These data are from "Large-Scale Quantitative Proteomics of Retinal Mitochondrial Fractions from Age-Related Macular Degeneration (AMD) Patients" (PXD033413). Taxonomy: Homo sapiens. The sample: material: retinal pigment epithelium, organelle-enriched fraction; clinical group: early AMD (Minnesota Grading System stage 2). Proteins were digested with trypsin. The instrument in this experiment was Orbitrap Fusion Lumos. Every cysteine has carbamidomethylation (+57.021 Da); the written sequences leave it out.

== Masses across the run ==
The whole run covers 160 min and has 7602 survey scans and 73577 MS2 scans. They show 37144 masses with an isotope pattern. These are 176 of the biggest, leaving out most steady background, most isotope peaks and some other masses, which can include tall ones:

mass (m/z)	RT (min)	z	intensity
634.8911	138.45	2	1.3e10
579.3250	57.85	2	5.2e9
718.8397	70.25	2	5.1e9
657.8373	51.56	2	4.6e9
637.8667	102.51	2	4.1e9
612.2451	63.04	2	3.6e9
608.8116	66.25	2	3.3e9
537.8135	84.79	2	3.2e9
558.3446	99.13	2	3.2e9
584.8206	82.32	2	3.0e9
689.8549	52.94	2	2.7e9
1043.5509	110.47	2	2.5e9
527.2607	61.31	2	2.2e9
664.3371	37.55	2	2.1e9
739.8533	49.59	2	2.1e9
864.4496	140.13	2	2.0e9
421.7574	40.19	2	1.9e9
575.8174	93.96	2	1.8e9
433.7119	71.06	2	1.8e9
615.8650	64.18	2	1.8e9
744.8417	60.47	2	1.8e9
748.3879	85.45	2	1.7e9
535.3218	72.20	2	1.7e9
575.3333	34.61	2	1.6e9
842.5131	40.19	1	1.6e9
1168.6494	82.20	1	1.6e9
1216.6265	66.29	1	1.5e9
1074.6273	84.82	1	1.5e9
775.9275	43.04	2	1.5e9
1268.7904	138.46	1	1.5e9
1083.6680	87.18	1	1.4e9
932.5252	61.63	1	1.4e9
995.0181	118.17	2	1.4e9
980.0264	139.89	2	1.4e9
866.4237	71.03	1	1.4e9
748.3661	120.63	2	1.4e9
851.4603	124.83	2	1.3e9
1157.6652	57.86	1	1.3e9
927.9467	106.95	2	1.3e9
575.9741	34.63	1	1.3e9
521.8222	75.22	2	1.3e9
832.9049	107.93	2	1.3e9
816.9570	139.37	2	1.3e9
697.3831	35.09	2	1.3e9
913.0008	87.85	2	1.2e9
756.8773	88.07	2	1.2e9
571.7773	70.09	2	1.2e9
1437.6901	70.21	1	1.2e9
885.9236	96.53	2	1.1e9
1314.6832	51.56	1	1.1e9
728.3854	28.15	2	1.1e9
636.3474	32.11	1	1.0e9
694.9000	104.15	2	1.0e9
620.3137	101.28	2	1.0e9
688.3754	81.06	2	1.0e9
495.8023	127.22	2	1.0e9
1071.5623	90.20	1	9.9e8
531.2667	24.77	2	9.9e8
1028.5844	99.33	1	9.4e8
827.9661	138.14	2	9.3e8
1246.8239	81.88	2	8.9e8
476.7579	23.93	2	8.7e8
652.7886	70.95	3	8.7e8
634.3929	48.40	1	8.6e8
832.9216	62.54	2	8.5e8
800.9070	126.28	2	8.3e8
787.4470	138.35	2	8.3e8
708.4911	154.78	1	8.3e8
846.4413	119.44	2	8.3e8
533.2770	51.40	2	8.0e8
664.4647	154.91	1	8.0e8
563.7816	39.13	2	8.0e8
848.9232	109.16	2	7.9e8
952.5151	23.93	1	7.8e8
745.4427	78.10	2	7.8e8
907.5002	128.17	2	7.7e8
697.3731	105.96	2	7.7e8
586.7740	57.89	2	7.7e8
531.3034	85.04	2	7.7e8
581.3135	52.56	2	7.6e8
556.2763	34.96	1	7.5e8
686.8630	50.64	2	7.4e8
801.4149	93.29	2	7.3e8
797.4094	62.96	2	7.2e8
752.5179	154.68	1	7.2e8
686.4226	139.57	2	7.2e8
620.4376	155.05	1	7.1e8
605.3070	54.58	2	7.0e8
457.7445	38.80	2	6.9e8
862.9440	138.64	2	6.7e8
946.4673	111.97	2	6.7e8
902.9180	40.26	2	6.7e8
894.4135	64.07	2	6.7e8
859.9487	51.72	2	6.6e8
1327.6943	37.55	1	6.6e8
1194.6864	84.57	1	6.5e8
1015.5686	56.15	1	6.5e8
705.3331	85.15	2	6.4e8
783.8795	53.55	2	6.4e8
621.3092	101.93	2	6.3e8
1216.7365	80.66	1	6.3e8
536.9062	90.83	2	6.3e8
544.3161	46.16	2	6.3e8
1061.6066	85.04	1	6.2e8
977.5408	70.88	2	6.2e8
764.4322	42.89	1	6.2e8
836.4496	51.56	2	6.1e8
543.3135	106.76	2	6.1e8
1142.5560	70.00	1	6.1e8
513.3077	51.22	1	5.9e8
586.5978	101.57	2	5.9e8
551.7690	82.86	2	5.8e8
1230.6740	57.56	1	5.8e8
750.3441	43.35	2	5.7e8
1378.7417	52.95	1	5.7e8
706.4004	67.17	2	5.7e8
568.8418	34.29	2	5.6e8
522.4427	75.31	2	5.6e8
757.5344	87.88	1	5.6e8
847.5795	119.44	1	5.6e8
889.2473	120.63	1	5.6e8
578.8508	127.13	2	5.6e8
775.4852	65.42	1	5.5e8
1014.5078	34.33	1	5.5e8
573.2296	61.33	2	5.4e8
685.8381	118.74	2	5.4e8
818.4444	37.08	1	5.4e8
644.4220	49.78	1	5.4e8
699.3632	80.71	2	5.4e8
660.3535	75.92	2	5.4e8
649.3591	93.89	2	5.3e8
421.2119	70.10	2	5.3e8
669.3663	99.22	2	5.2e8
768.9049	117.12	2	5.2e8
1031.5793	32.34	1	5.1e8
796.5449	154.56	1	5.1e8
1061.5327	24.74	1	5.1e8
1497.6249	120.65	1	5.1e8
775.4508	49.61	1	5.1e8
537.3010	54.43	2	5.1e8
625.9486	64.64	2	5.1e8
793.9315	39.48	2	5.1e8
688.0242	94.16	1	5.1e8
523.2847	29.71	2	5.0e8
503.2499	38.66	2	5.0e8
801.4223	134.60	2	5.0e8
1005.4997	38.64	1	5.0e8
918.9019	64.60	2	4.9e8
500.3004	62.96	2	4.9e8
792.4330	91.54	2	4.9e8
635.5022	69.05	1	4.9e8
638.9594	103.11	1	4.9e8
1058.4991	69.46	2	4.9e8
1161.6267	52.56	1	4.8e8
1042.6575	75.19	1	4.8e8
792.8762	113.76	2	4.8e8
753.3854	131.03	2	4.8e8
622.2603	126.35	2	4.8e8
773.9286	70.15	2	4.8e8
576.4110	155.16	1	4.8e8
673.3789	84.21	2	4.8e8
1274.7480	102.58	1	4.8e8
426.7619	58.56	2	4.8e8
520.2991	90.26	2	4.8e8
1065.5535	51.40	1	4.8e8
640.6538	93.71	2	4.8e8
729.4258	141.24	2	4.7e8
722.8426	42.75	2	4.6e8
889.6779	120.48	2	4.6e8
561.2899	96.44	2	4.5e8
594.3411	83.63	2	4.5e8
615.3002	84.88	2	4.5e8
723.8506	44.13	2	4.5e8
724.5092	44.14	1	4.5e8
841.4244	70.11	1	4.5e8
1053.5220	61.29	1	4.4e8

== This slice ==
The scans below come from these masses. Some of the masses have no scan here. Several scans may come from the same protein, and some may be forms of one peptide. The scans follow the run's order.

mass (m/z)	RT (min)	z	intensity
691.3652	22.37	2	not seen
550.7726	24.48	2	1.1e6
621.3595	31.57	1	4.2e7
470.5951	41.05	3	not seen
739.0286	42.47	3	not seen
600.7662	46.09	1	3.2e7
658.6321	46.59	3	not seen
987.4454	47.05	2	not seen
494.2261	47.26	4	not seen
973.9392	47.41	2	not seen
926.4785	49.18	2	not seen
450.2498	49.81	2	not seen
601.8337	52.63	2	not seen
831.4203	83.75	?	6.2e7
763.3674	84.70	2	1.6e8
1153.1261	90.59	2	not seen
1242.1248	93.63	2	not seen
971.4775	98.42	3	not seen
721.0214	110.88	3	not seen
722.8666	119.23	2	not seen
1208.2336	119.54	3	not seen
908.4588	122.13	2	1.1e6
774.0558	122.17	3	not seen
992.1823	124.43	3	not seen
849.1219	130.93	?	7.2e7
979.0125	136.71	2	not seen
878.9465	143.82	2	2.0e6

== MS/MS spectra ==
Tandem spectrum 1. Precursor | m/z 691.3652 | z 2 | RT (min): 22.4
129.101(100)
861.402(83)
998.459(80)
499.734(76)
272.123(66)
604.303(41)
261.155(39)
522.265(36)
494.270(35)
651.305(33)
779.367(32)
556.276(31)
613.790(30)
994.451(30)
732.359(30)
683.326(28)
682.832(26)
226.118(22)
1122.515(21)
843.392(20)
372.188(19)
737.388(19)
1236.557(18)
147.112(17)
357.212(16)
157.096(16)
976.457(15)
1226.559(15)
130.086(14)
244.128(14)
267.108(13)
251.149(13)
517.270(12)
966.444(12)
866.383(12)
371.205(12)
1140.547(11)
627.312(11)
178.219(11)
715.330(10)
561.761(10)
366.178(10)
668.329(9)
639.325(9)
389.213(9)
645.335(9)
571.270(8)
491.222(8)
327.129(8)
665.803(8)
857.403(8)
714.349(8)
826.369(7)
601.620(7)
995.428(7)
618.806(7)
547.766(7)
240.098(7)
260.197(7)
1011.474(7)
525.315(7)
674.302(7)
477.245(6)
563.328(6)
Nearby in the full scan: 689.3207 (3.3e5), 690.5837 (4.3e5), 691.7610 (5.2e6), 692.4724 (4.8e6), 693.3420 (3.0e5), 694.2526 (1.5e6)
What each peak is:
  129.101 y1-H2O
  130.086 y1-NH3
  147.112 y1
  260.197 y2
  357.212 b3
  525.315 y4
  561.761 b9++
  618.806 y10-NH3++
  627.312 y10++
  645.335 b5
  737.388 y6
  857.403 b7
  1122.515 b9
  1140.547 y9
Shortlist: {"KLDCKPDQHLK": "90%"}
Probable co-eluting peptide: GVDLHEQSQQNK, 2+, precursor 691.84. Ions: b2 157.096, y2 261.155, b3 272.123, y3 389.213, y4 517.270, b5 522.265, y5 604.303, b6 651.305, y6 732.359, b7 779.367, y7 861.402, b9 994.451, y8 998.459, b11 1236.557

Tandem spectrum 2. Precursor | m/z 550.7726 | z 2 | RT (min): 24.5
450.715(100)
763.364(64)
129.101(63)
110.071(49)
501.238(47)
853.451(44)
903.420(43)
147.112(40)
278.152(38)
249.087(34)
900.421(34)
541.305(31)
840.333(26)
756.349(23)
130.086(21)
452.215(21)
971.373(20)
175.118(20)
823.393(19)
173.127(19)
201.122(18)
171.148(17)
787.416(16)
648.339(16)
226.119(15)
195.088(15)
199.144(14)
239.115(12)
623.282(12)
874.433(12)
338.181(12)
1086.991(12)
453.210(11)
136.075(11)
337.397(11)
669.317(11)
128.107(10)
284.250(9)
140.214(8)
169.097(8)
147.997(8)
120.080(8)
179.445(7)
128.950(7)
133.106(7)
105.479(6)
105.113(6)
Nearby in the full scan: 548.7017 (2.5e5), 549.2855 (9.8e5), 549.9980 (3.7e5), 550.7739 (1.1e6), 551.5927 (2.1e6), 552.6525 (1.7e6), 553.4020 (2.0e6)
What each peak is:
  110.071 imm. H
  129.101 y1-H2O
  130.086 y1-NH3
  147.112 y1
  173.127 a2
  201.122 b2
  239.115 int TH
  278.152 y2
  338.181 b3
  450.715 y7++
  453.210 b4
  501.238 y8++
  648.339 y5
  763.364 y6
  823.393 b7
  900.421 y7
Shortlist: {"VTHDLQEMK": "99%"}

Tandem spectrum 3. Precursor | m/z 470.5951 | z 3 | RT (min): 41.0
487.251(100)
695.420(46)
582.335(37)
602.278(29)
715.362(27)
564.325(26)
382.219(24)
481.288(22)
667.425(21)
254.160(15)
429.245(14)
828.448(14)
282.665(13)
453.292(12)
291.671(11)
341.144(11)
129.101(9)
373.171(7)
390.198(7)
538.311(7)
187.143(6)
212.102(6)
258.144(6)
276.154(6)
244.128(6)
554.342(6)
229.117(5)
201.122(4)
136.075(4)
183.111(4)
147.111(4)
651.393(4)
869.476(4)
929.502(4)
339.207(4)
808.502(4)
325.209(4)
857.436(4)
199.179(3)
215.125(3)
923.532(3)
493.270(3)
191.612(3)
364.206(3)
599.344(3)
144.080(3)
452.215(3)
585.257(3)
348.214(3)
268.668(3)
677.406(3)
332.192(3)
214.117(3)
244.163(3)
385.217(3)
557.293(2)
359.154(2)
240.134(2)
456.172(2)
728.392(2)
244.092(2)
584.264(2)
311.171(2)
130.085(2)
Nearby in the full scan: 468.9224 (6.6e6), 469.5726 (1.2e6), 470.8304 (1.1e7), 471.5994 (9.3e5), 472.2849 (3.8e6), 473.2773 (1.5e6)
What each peak is:
  129.101 y1-H2O
  130.085 y1-NH3
  147.111 y1
  183.111 int VT-H2O
  191.612 b3++
  201.122 int VT
  212.102 int PN
  229.117 int LD
  244.092 int NE
  244.128 y4++
  254.160 b2
  258.144 y2-H2O
  276.154 y2
  282.665 b5-H2O++
  291.671 b5++
  339.207 b6-H2O++
  341.144 int PNE
  348.214 b6++
  364.206 b3-H2O
  373.171 y3-NH3
  382.219 b3
  390.198 y3
  453.292 a4
  456.172 int DPNE
  481.288 b4
  487.251 y4
  554.342 a5
  564.325 b5-H2O
  582.335 b5
  584.264 y5-H2O
  585.257 y5-NH3
  602.278 y5
  667.425 a6
  677.406 b6-H2O
  695.420 b6
  715.362 y6
  808.502 b7
  828.448 y7
  923.532 b8
  929.502 y8
Shortlist: {"RPQVTLLDPNEK": "99%"}

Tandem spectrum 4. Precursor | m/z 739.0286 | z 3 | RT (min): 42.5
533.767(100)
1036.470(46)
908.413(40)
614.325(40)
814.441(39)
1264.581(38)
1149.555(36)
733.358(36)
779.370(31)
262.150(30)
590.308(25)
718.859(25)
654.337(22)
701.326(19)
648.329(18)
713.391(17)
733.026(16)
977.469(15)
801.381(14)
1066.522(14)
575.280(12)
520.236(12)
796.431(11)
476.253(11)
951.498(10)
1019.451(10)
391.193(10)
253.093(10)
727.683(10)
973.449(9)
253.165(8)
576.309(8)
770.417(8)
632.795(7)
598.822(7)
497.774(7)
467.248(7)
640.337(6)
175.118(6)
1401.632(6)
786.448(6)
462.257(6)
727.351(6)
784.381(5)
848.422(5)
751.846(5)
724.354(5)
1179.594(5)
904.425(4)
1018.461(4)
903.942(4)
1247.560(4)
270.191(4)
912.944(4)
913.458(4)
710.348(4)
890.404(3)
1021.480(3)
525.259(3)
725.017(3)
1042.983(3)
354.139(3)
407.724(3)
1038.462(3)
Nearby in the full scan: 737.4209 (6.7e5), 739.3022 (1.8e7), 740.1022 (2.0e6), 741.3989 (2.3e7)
What each peak is:
  175.118 y1
  253.093 int HD
  253.165 b2-NH3
  262.150 y2
  270.191 b2
  354.139 int THD
  391.193 y3
  407.724 b8++
  467.248 b9-H2O++
  476.253 b9++
  520.236 y4
  533.767 b10++
  575.280 y9++
  590.308 b11++
  614.325 b6
  632.795 y10++
  648.329 y5
  654.337 b12++
  701.326 y11++
  710.348 b13-NH3++
  713.391 b7
  718.859 b13++
  733.026 prec-H2O+++
  733.358 prec-NH3+++
  751.846 y12++
  779.370 y6
  784.381 b14++
  786.448 a8
  796.431 b8-H2O
  801.381 y13++
  814.441 b8
  848.422 b15++
  890.404 y7-H2O
  903.942 b16-H2O++
  908.413 y7
  912.944 b16++
  951.498 b9
  973.449 y17++
  977.469 b17++
  1018.461 y8-H2O
  1019.451 y8-NH3
  1036.470 y8
  1042.983 y18-NH3++
  1066.522 b10
  1149.555 y9
  1247.560 y10-NH3
  1264.581 y10
  1401.632 y11
Shortlist: {"LRGTADVTHDLQEMKEESR": "99%"}

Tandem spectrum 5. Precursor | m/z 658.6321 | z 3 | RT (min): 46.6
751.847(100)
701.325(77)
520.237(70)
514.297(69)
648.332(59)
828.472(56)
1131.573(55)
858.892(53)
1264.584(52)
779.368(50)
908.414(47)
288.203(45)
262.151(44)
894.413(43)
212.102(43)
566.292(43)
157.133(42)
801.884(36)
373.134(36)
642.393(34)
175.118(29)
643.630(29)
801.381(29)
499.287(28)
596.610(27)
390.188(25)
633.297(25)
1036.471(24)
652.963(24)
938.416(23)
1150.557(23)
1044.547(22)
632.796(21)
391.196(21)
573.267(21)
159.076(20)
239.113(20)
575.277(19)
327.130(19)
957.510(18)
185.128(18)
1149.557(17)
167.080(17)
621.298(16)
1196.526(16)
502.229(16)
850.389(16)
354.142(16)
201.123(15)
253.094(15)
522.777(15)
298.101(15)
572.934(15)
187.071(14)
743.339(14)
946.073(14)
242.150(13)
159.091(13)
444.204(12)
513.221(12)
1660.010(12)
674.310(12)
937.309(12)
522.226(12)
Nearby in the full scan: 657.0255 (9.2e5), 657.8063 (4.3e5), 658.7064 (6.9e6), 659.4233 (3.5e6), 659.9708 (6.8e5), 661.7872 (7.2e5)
Compared with scan 4, this peptide measures about 241.19 Da lighter. The peaks in common include that scan's y8, y9, y9++, y10, y10++, y11++, y12++ and y13++. Shifted by that mass: that scan's b6 to 373.134 (b4 here).
What each peak is:
  159.076 a2
  175.118 y1
  187.071 b2
  201.123 int VT
  239.113 int TH
  242.150 int LQ
  253.094 int HD
  262.151 y2
  354.142 int THD
  373.134 b4
  390.188 y6++
  391.196 y3
  502.229 y4-H2O
  520.237 y4
  572.934 y14+++
  573.267 y14+++ isotope
  575.277 y9++
  596.610 y15+++
  632.796 y10++
  633.297 y10++ isotope
  648.332 y5
  652.963 prec-NH3+++
  701.325 y11++
  743.339 y12-NH3++
  751.847 y12++
  779.368 y6
  801.381 y13++
  801.884 y13++ isotope
  850.389 y14-NH3++
  858.892 y14++
  894.413 y15++
  908.414 y7
  938.416 b9
  1036.471 y8
  1149.557 y9
  1150.557 y9 isotope
  1264.584 y10
Shortlist: {"GT[Formyl]ADVTHDLQEMKEESR": "50%", "[Formyl]-GTADVTHDLQEMKEESR": "35%"}

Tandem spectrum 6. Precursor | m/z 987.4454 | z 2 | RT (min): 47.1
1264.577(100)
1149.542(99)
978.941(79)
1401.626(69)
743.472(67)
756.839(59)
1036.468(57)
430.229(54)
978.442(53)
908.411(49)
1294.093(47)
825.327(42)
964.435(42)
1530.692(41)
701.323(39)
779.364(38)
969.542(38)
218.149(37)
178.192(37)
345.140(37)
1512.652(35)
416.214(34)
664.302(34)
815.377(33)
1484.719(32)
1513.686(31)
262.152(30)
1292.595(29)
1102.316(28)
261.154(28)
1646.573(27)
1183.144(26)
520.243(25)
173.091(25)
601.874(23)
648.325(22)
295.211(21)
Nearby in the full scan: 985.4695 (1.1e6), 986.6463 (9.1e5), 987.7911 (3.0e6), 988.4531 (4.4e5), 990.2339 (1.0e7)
Relative to scan 4, this peptide measures about 241.19 Da lighter. The peaks in common include that scan's y5, y6, y7, y8, y9, y10, y11 and y11++. Moved by the same mass: that scan's b10 to 825.327 (b8 here).
What each peak is:
  173.091 int TA
  262.152 y2
  345.140 b4
  520.243 y4
  648.325 y5
  701.323 y11++
  756.839 y12-H2O++
  779.364 y6
  815.377 y13++
  825.327 b8
  908.411 y7
  978.442 prec-H2O++
  978.941 prec-NH3++
  1036.468 y8
  1149.542 y9
  1264.577 y10
  1401.626 y11
  1512.652 y12-H2O
  1513.686 y12-NH3
  1530.692 y12
Shortlist: {"GTADVT[Formyl]HDLQEMKEESR": "90%"}

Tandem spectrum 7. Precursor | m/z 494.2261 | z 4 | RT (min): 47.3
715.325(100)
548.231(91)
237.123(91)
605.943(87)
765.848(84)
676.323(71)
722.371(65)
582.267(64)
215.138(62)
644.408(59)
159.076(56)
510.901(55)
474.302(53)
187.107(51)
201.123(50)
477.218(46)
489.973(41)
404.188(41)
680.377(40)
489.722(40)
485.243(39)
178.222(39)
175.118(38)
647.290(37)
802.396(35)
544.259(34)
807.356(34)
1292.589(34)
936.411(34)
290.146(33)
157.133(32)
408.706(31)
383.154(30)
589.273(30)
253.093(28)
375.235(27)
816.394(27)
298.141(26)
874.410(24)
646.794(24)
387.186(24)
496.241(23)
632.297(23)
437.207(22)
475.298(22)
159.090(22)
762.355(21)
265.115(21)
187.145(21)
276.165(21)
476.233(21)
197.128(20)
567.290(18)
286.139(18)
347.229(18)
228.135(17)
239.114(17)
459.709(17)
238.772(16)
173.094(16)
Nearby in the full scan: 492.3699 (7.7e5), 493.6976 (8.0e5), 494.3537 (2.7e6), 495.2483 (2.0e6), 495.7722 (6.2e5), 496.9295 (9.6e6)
What each peak is:
  159.076 b2
  173.094 int TA
  175.118 y1
  201.123 int VT
  239.114 int TH
  253.093 int HD
  286.139 int ADV
  290.146 y2
  387.186 int KEE
  404.188 y6++
  459.709 y7-H2O++
  476.233 b13+++
  477.218 y11+++
  489.722 prec-H2O++++
  489.973 prec-NH3++++
  510.901 y12+++
  548.231 y4
  582.267 y14+++
  589.273 y9++
  605.943 y15+++
  646.794 y10++
  647.290 y10++ isotope
  676.323 y5
  715.325 y11++
  765.848 y12++
  807.356 y6
  936.411 y7
  1292.589 y10
Shortlist: {"GTADVTHDLQEMKEES[Formyl]R": "90%"}

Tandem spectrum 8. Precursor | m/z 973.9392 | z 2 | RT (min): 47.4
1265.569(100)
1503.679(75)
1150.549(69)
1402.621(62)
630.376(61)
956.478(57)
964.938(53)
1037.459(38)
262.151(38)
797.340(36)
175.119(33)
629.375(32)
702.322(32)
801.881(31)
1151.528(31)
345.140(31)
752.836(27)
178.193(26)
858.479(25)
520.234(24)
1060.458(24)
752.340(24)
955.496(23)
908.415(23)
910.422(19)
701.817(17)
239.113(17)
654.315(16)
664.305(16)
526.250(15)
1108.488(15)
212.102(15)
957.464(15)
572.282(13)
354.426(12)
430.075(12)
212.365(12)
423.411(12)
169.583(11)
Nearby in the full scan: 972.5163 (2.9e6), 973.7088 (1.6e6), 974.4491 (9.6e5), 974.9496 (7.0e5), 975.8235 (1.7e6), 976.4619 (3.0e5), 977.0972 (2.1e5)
Compared with scan 7, the neutral mass is about 27.01 Da lighter. The peaks in common include that scan's y1. Moved by the same mass, divided by the ion's charge: that scan's y10 to 1265.569, y11++ to 701.817, y12++ to 752.340.
What each peak is:
  175.119 y1
  212.102 b3-H2O
  239.113 int TH
  262.151 y2
  345.140 b4
  520.234 y4
  664.305 b7-H2O
  701.817 y11++
  752.340 y12++
  752.836 y12++ isotope
  797.340 b8
  801.881 y13++
  908.415 y7
  910.422 b9
  964.938 prec-H2O++
  1037.459 y8
  1150.549 y9
  1265.569 y10
  1402.621 y11
  1503.679 y12
Shortlist: {"GTADVTHDLQ[Deamidated]EMKEESR": "99%"}

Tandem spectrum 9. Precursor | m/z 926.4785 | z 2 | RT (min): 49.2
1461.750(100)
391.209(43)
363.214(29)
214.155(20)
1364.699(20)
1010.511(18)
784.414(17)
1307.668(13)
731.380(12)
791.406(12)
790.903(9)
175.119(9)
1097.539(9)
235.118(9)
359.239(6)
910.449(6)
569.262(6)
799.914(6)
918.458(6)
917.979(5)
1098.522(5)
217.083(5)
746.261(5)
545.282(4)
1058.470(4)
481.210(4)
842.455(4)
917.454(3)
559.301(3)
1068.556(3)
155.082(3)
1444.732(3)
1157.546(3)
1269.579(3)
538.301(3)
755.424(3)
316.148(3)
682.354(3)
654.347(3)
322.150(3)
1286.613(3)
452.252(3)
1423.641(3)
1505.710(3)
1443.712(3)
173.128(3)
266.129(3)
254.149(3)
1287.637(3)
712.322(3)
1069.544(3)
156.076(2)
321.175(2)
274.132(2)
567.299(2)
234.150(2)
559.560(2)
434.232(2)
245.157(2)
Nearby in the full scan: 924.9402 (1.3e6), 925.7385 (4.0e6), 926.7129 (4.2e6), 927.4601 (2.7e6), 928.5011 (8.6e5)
What each peak is:
  155.082 b2
  175.119 y1
  235.118 int HP
  254.149 b3
  363.214 a4
  391.209 b4
  452.252 int PGPLS
  545.282 b6
  559.301 y5
  654.347 y12++
  731.380 y14++
  755.424 b8
  784.414 y7
  790.903 y15-H2O++
  791.406 y15-NH3++
  799.914 y15++
  842.455 b9
  917.979 prec-NH3++
  1010.511 y9
  1068.556 b11
  1097.539 y10
  1307.668 y12
  1364.699 y13
  1444.732 y14-NH3
  1461.750 y14
Shortlist: {"GPVHPGPLSPEPQPMGVR": "99%"}

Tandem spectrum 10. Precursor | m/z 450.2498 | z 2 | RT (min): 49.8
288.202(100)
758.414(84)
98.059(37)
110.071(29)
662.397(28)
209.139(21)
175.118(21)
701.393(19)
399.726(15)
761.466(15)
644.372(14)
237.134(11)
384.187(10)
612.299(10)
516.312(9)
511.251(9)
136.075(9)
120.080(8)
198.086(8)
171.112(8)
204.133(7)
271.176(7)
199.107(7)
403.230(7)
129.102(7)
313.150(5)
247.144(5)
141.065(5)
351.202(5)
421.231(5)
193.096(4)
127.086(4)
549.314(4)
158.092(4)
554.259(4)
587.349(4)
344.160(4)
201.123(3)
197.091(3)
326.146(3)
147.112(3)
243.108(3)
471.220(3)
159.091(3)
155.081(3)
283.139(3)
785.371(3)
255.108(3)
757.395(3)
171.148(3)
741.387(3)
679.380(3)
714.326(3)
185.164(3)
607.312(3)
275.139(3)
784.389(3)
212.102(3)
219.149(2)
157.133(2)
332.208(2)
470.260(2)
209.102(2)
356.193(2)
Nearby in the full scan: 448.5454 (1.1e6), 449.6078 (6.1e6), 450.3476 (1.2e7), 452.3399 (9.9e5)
What each peak is:
  158.092 y1-NH3
  175.118 y1
  271.176 y2-NH3
  288.202 y2
  356.193 a4
  384.187 b4
  403.230 y3
  516.312 y4
  612.299 b6
Shortlist: {"NLSS[Dehydrated]LDLR": "40%", "NLS[Dehydrated]SLDLR": "30%"}

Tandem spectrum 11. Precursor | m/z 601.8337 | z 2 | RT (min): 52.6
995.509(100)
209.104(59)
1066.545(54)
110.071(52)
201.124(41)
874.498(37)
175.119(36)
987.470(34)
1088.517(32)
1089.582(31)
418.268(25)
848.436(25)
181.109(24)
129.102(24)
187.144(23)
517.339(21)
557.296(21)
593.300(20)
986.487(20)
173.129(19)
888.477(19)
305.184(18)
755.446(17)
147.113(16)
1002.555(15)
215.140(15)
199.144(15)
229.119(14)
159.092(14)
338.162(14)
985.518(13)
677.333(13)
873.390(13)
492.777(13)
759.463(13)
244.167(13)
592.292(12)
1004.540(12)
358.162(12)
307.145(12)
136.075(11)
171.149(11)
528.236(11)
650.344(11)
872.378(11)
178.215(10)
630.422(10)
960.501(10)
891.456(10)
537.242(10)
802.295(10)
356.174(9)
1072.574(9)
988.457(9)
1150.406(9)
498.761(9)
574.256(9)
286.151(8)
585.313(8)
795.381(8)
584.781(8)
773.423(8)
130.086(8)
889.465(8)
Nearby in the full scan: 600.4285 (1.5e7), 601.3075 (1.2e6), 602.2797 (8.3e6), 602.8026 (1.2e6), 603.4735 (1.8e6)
What each peak is:
  129.102 y1-H2O
  130.086 y1-NH3
  147.113 y1
  173.129 a2
  201.124 b2
  305.184 y3
  358.162 int DEI
  418.268 y4
  492.777 y9-H2O++
  517.339 y5
  630.422 y6
  759.463 y7
  874.498 y8
  985.518 y9-NH3
  1002.555 y9
  1072.574 y10-NH3
  1089.582 y10
Shortlist: {"LSQDEIVLGTK": "99%"}
Probable co-eluting peptide: HAFNMLISDR, 2+, precursor 602.30. Ions: y1 175.119, b2 209.104, b3 356.174, y7 848.436, y8 995.509, y9 1066.545

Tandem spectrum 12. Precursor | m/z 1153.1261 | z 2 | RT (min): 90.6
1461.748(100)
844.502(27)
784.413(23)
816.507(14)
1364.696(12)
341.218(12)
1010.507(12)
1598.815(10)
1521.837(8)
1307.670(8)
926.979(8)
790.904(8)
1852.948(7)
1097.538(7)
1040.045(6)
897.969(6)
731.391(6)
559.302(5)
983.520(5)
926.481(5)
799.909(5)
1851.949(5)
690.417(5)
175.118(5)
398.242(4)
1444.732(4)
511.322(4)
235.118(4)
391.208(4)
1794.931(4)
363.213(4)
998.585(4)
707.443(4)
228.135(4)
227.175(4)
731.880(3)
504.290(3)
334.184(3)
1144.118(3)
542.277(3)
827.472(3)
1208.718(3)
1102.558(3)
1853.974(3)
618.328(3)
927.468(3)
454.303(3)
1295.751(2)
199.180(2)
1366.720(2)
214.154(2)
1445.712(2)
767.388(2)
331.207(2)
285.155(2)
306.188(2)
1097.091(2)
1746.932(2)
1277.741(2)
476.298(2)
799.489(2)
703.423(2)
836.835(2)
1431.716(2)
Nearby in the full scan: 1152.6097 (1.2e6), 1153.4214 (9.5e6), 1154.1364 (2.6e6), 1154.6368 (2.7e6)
Relative to scan 9, this peptide measures about 453.30 Da heavier. Recurring here: scan 9's y5, y7, y9, y10, y12, y13, y14 and y15++. Moved by the same mass: that scan's b3 to 707.443 (b7 here), b4 to 844.502 (b8 here), b6 to 998.585 (b10 here), b8 to 1208.718 (b12 here), b9 to 1295.751 (b13 here).
What each peak is:
  175.118 y1
  199.180 a2
  227.175 b2
  228.135 int IN
  235.118 int HP
  285.155 int NLG
  331.207 y3
  334.184 int PVH
  341.218 b3
  391.208 int GPVH
  398.242 int INLG
  454.303 b4
  511.322 b5
  542.277 y5-NH3
  559.302 y5
  690.417 b7-NH3
  707.443 b7
  767.388 y7-NH3
  784.413 y7
  790.904 y15-H2O++
  799.909 y15++
  816.507 a8
  827.472 b8-NH3
  844.502 b8
  897.969 y17++
  926.481 y18++
  926.979 y18++ isotope
  998.585 b10
  1010.507 y9
  1040.045 y20++
  1097.538 y10
  1144.118 prec-H2O++
  1208.718 b12
  1277.741 b13-H2O
  1295.751 b13
  1307.670 y12
  1364.696 y13
  1444.732 y14-NH3
  1461.748 y14
  1521.837 b15
  1598.815 y15
  1746.932 b17
  1794.931 y17
  1851.949 y18
  1852.948 y18 isotope
Shortlist: {"IINLGPVHPGPLSPEPQPMGVR": "99%"}

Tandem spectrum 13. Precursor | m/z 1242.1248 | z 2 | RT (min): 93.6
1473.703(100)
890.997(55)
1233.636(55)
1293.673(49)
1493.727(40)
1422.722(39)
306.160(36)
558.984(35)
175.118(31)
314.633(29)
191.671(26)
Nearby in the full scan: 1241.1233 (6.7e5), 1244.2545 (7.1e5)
What each peak is:
  175.118 y1
  306.160 y2
  1233.636 prec-NH3++
  1293.673 y11
  1422.722 y12
  1493.727 y13
Shortlist: {"LALVNNNNHAEAYNNLAVLEMR": "60%"}

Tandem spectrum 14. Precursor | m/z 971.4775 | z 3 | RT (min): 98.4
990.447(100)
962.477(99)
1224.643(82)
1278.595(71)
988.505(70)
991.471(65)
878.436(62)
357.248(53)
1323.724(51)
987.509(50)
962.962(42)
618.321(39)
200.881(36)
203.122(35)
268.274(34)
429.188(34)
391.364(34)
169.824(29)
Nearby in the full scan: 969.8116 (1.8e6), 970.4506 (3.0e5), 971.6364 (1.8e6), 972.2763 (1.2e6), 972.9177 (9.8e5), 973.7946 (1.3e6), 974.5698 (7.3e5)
What each peak is:
  357.248 y3
  618.321 b5
  990.447 b9
  1224.643 y10
  1278.595 b22++
Shortlist: {"KLNFN[Deamidated]GEGEPEELMVDNWRPAQPLK": "55%"}

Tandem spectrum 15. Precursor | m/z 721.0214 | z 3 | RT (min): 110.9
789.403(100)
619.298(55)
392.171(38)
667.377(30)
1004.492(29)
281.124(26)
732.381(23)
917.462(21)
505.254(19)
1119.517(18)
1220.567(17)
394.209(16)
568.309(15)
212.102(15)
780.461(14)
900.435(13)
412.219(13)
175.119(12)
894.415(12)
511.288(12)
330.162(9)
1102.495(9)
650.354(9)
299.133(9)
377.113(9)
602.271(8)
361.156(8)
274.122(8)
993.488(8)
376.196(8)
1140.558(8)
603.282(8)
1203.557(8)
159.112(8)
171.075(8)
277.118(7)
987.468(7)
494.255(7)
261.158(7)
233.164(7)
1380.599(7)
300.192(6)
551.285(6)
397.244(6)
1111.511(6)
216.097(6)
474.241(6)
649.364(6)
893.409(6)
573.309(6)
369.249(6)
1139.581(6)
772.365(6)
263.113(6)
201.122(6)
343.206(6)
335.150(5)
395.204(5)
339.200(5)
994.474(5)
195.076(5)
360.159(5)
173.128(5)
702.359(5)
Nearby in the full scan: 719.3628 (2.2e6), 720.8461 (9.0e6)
What each peak is: none made
Shortlist: no confident match
Seems to contain ions of: NPSIVGVLCTDSQGLNLGCR, 3+, precursor 720.69. Ions: y1 175.119, b2 212.102, b3 299.133, y2 335.150, y3 392.171, b4 412.219, y4 505.254, b5 511.288, b6 568.309, y5 619.298, b7 667.377, y6 732.381, b8 780.461, y7 789.403, y8 917.462, y9 1004.492, y10 1119.517, y11 1220.567, y12 1380.599

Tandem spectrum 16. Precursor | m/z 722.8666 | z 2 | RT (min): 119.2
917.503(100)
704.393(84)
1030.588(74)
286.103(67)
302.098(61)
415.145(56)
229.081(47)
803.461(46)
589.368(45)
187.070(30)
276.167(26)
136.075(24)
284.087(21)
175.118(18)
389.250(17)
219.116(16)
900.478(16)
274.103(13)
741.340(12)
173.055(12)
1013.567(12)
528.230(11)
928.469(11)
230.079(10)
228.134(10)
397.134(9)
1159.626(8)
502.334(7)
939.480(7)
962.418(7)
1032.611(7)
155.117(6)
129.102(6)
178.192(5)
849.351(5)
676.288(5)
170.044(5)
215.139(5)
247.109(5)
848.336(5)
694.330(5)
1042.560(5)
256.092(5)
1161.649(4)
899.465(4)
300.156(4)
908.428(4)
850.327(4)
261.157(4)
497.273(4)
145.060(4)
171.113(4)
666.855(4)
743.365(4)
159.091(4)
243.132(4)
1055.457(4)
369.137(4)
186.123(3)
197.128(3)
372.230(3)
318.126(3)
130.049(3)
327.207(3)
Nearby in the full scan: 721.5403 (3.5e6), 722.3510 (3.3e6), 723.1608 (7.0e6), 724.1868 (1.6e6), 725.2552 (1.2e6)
What each peak is:
  145.060 int DG-CO
  173.055 int DG
  175.118 y1
  187.070 int GE
  197.128 int IT-H2O
  215.139 int IT
  228.134 int LN
  229.081 b2
  243.132 int EL
  276.167 y2
  284.087 int DGE-H2O
  286.103 b3
  300.156 int GEL
  302.098 int DGE
  389.250 y3
  397.134 b4-H2O
  415.145 b4
  502.334 y4
  528.230 b5
  589.368 y5
  704.393 y6
  741.340 b7
  803.461 y7
  900.478 y8-NH3
  917.503 y8
  1013.567 y9-NH3
  1030.588 y9
  1159.626 y10
Shortlist: {"[Acetyl]-ADGELNVDSLITR": "99%"}

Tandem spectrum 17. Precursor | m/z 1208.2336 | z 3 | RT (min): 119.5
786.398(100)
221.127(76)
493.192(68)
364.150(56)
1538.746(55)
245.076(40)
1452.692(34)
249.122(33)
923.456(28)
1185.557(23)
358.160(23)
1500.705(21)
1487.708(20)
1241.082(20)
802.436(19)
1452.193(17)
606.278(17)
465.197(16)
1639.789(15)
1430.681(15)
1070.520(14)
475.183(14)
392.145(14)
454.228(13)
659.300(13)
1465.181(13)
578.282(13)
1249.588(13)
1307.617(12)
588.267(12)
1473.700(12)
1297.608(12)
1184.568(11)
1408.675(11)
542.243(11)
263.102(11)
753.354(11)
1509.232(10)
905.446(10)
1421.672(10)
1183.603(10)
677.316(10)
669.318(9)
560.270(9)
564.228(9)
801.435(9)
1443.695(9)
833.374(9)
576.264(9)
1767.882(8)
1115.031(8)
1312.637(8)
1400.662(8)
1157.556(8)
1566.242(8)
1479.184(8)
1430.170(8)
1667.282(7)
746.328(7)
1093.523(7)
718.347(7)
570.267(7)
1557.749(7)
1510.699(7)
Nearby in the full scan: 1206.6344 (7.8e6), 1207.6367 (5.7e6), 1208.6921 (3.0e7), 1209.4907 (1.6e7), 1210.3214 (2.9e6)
What each peak is:
  221.127 a2
  245.076 int DE
  249.122 b2
  263.102 int FD
  358.160 int DEI
  364.150 b3
  392.145 int FDE
  454.228 int PLGAD
  465.197 a4
  475.183 b4-H2O
  493.192 b4
  576.264 y6
  578.282 a5
  588.267 b5-H2O
  606.278 b5
  659.300 b6-H2O
  677.316 b6
  746.328 b7-H2O
  753.354 int PEELFH
  786.398 y8
  905.446 y9-H2O
  923.456 y9
  1070.520 y10
  1183.603 y11
  1185.557 y23++
  1241.082 y24-NH3++
  1249.588 y24++
  1312.637 y12
  1421.672 y27-NH3++
  1430.170 y27++
  1430.681 y27++ isotope
  1465.181 y28-NH3++
  1473.700 y28++
  1500.705 y29-NH3++
  1509.232 y29++
  1538.746 y14
  1639.789 y15
  1767.882 y16
Shortlist: {"TFDEIASGFR[Deamidated]QGGASQSDKTPEELFHPLGADSQV": "85%"}

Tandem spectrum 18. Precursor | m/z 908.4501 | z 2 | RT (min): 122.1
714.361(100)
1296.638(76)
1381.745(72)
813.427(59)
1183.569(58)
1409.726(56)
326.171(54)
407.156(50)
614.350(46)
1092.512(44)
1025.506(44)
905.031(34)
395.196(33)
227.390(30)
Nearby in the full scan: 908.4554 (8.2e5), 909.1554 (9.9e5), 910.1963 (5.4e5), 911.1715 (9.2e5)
What each peak is:
  407.156 y3
  714.361 b6
  813.427 b7
  1025.506 b9
  1183.569 b11
  1296.638 b12
  1381.745 a13
  1409.726 b13
Shortlist: {"IMRPTDVPDTGLLCDL": "90%"}

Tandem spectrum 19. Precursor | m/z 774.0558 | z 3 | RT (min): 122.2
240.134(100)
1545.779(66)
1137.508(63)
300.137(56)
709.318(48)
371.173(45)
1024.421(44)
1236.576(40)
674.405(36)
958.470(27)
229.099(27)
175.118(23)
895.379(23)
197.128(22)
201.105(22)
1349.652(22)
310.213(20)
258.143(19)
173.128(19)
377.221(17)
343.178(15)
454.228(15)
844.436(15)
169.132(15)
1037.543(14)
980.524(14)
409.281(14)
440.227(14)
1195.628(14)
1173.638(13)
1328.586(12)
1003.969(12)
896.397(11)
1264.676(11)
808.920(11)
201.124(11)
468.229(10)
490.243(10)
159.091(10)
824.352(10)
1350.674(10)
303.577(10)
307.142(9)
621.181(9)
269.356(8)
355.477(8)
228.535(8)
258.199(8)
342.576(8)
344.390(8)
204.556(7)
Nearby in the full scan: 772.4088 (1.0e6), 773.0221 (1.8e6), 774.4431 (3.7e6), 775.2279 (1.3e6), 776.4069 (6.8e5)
What each peak is:
  169.132 int PV-CO
  173.128 int SL-CO
  175.118 y1
  197.128 int PV
  201.105 int PM-CO
  201.124 int SL
  229.099 int PM
  240.134 b3-H2O
  258.143 b3
  300.137 int PMA
  310.213 int PVL
  371.173 int PMAA
  409.281 int PVLV
  468.229 int PMAAP
  709.318 y5
  808.920 y14++
  824.352 y6
  844.436 y15++
  895.379 y7
  958.470 y17++
  1024.421 y8
  1137.508 y9
  1236.576 y10
  1349.652 y11
  1545.779 y13
Shortlist: {"GSLFPMAAPVLVIEADHHMER": "99%"}

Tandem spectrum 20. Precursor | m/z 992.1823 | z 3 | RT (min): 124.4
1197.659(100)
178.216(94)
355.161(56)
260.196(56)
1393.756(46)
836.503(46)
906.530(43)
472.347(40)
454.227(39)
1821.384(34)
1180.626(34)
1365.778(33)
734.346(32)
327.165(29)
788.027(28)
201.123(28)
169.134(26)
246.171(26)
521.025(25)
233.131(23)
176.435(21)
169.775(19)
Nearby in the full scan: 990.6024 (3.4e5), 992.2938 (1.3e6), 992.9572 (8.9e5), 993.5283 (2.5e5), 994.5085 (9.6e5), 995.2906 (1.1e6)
What each peak is:
  201.123 int SL
  260.196 y2
  327.165 a4
  355.161 b4
  472.347 y4
  836.503 b8
  906.530 y8
  1180.626 b11-NH3
  1197.659 b11
Shortlist: {"ID[Dehydrated]GSLVIRPYTPVTSDEDQGYVDLVIK": "25%", "IDGS[Dehydrated]LVIRPYTPVTSDEDQGYVDLVIK": "5%"}

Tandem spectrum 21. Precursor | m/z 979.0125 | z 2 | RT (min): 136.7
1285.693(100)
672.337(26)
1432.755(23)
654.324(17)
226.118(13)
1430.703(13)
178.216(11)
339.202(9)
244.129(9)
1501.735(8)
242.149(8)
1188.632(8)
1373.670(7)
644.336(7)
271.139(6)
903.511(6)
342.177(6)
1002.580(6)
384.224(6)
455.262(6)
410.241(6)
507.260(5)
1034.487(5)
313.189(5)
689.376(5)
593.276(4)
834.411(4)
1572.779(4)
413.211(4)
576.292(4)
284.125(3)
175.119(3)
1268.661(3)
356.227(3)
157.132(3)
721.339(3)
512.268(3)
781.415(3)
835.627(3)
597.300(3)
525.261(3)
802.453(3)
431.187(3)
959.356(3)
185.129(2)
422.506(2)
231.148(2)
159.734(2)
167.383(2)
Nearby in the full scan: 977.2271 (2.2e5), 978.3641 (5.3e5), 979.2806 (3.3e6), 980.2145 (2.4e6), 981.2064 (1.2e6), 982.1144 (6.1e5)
What each peak is:
  175.119 y1
  244.129 int DK
  284.125 int PGE
  507.260 b5-H2O
  525.261 b5
  576.292 y5
  644.336 a6
  654.324 b6-H2O
  672.337 b6
  689.376 y6
  802.453 y7
  903.511 y8
  1002.580 y9
  1188.632 y11
  1268.661 b12
  1285.693 y12
  1432.755 y13
Shortlist: {"[Gln->pyro-Glu]-QGLDKFPGEVTLLCGIAR": "99%"}
Probable co-eluting peptide: ALGAAAAGPELAELQEMWK, 2+, precursor 978.50. Ions: b2 185.129, b3 242.149, b4 313.189, b5 384.224, b6 455.262, y4 593.276, y11 1373.670, y12 1430.703, y13 1501.735, y14 1572.779

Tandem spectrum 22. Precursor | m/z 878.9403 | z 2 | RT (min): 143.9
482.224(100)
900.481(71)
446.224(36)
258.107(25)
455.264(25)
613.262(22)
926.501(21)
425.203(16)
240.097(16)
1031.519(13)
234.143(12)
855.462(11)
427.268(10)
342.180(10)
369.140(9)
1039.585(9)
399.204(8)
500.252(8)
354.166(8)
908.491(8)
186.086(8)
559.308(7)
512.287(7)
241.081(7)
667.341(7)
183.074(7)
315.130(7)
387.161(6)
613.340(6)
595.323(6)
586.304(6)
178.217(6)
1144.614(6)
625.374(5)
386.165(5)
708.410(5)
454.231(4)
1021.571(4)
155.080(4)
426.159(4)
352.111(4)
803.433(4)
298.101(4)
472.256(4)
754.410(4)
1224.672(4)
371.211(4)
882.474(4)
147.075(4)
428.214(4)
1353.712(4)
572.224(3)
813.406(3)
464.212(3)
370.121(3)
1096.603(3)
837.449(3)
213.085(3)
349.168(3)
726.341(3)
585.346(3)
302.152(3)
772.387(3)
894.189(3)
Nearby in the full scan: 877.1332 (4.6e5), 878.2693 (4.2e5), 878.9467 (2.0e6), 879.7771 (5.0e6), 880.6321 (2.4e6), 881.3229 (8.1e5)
What each peak is:
  147.075 y2
  258.107 y3-H2O
  302.152 a3
  315.130 int GQE
  386.165 y4-H2O
  399.204 int PMGL
  428.214 int LGQE
  472.256 a5
  500.252 b5
  512.287 int PMGLL
  585.346 a6
  595.323 b6-H2O
  613.340 b6
  625.374 int PMGLLL
  708.410 b7-H2O
  837.449 b8-H2O
  855.462 b8
  908.491 b9-H2O
  926.501 b9
  1021.571 b10-H2O
  1039.585 b10
  1096.603 b11
  1224.672 b12
  1353.712 b13
Shortlist: {"TPMGLLLEALGQEQEAG": "99%"}

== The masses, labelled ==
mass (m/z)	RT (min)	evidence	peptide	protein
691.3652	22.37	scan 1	KLDCKPDQHLK	ZFYVE1
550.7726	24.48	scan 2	VTHDLQEMK	SLC2A1
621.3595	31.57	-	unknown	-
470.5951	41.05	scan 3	RPQVTLLDPNEK	CYB5R1
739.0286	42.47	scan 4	LRGTADVTHDLQEMKEESR	SLC2A1
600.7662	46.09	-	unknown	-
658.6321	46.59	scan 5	GT[Formyl]ADVTHDLQEMKEESR (site uncertain)	SLC2A1
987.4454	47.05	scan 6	GTADVT[Formyl]HDLQEMKEESR	SLC2A1
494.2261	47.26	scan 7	GTADVTHDLQEMKEES[Formyl]R	SLC2A1
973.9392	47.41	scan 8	GTADVTHDLQ[Deamidated]EMKEESR	SLC2A1
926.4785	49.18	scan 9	GPVHPGPLSPEPQPMGVR	PIP4P1
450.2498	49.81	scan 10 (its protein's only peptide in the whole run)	NLSS[Dehydrated]LDLR (only a guess)	FBXL17 (or a close relative), if the peptide is right (rests on one peptide)
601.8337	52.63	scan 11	LSQDEIVLGTK	KLC2
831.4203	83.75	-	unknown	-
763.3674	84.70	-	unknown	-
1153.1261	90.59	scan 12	IINLGPVHPGPLSPEPQPMGVR	PIP4P1
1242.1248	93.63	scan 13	LALVNNNNHAEAYNNLAVLEMR (uncertain)	TTC8, if the peptide is right
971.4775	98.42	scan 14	KLNFN[Deamidated]GEGEPEELMVDNWRPAQPLK (uncertain)	CA2, if the peptide is right
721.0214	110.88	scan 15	unknown	-
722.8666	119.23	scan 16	[Acetyl]-ADGELNVDSLITR	PPP1CB
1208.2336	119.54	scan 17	TFDEIASGFR[Deamidated]QGGASQSDKTPEELFHPLGADSQV	SLC2A1
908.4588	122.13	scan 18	IMRPTDVPDTGLLCDL	PPP1CB
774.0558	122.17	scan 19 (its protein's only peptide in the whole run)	GSLFPMAAPVLVIEADHHMER	TK2 (rests on one peptide)
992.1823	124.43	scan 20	ID[Dehydrated]GSLVIRPYTPVTSDEDQGYVDLVIK (only a guess)	CYB5R1, if the peptide is right
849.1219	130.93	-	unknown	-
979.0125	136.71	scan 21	[Gln->pyro-Glu]-QGLDKFPGEVTLLCGIAR	TTC8
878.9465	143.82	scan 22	TPMGLLLEALGQEQEAG	PRAF2

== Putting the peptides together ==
- Scans 2, 4, 5, 6, 7, 8 and 17: 4 peptides of Solute carrier family 2, facilitated glucose transporter member 1 (SLC2A1, P11166). These scans cover residues 231-249 and 459-492 of its 492 residues.
- Scans 9 and 12: 2 peptides of Type 1 phosphatidylinositol 4,5-bisphosphate 4-phosphatase (PIP4P1, Q86T03). These scans cover residues 150-171 of its 277 residues.
- Scans 16 and 18: 2 peptides of Serine/threonine-protein phosphatase PP1-beta catalytic subunit (PPP1CB, P62140). These scans cover residues 2-14 and 188-203 of its 327 residues.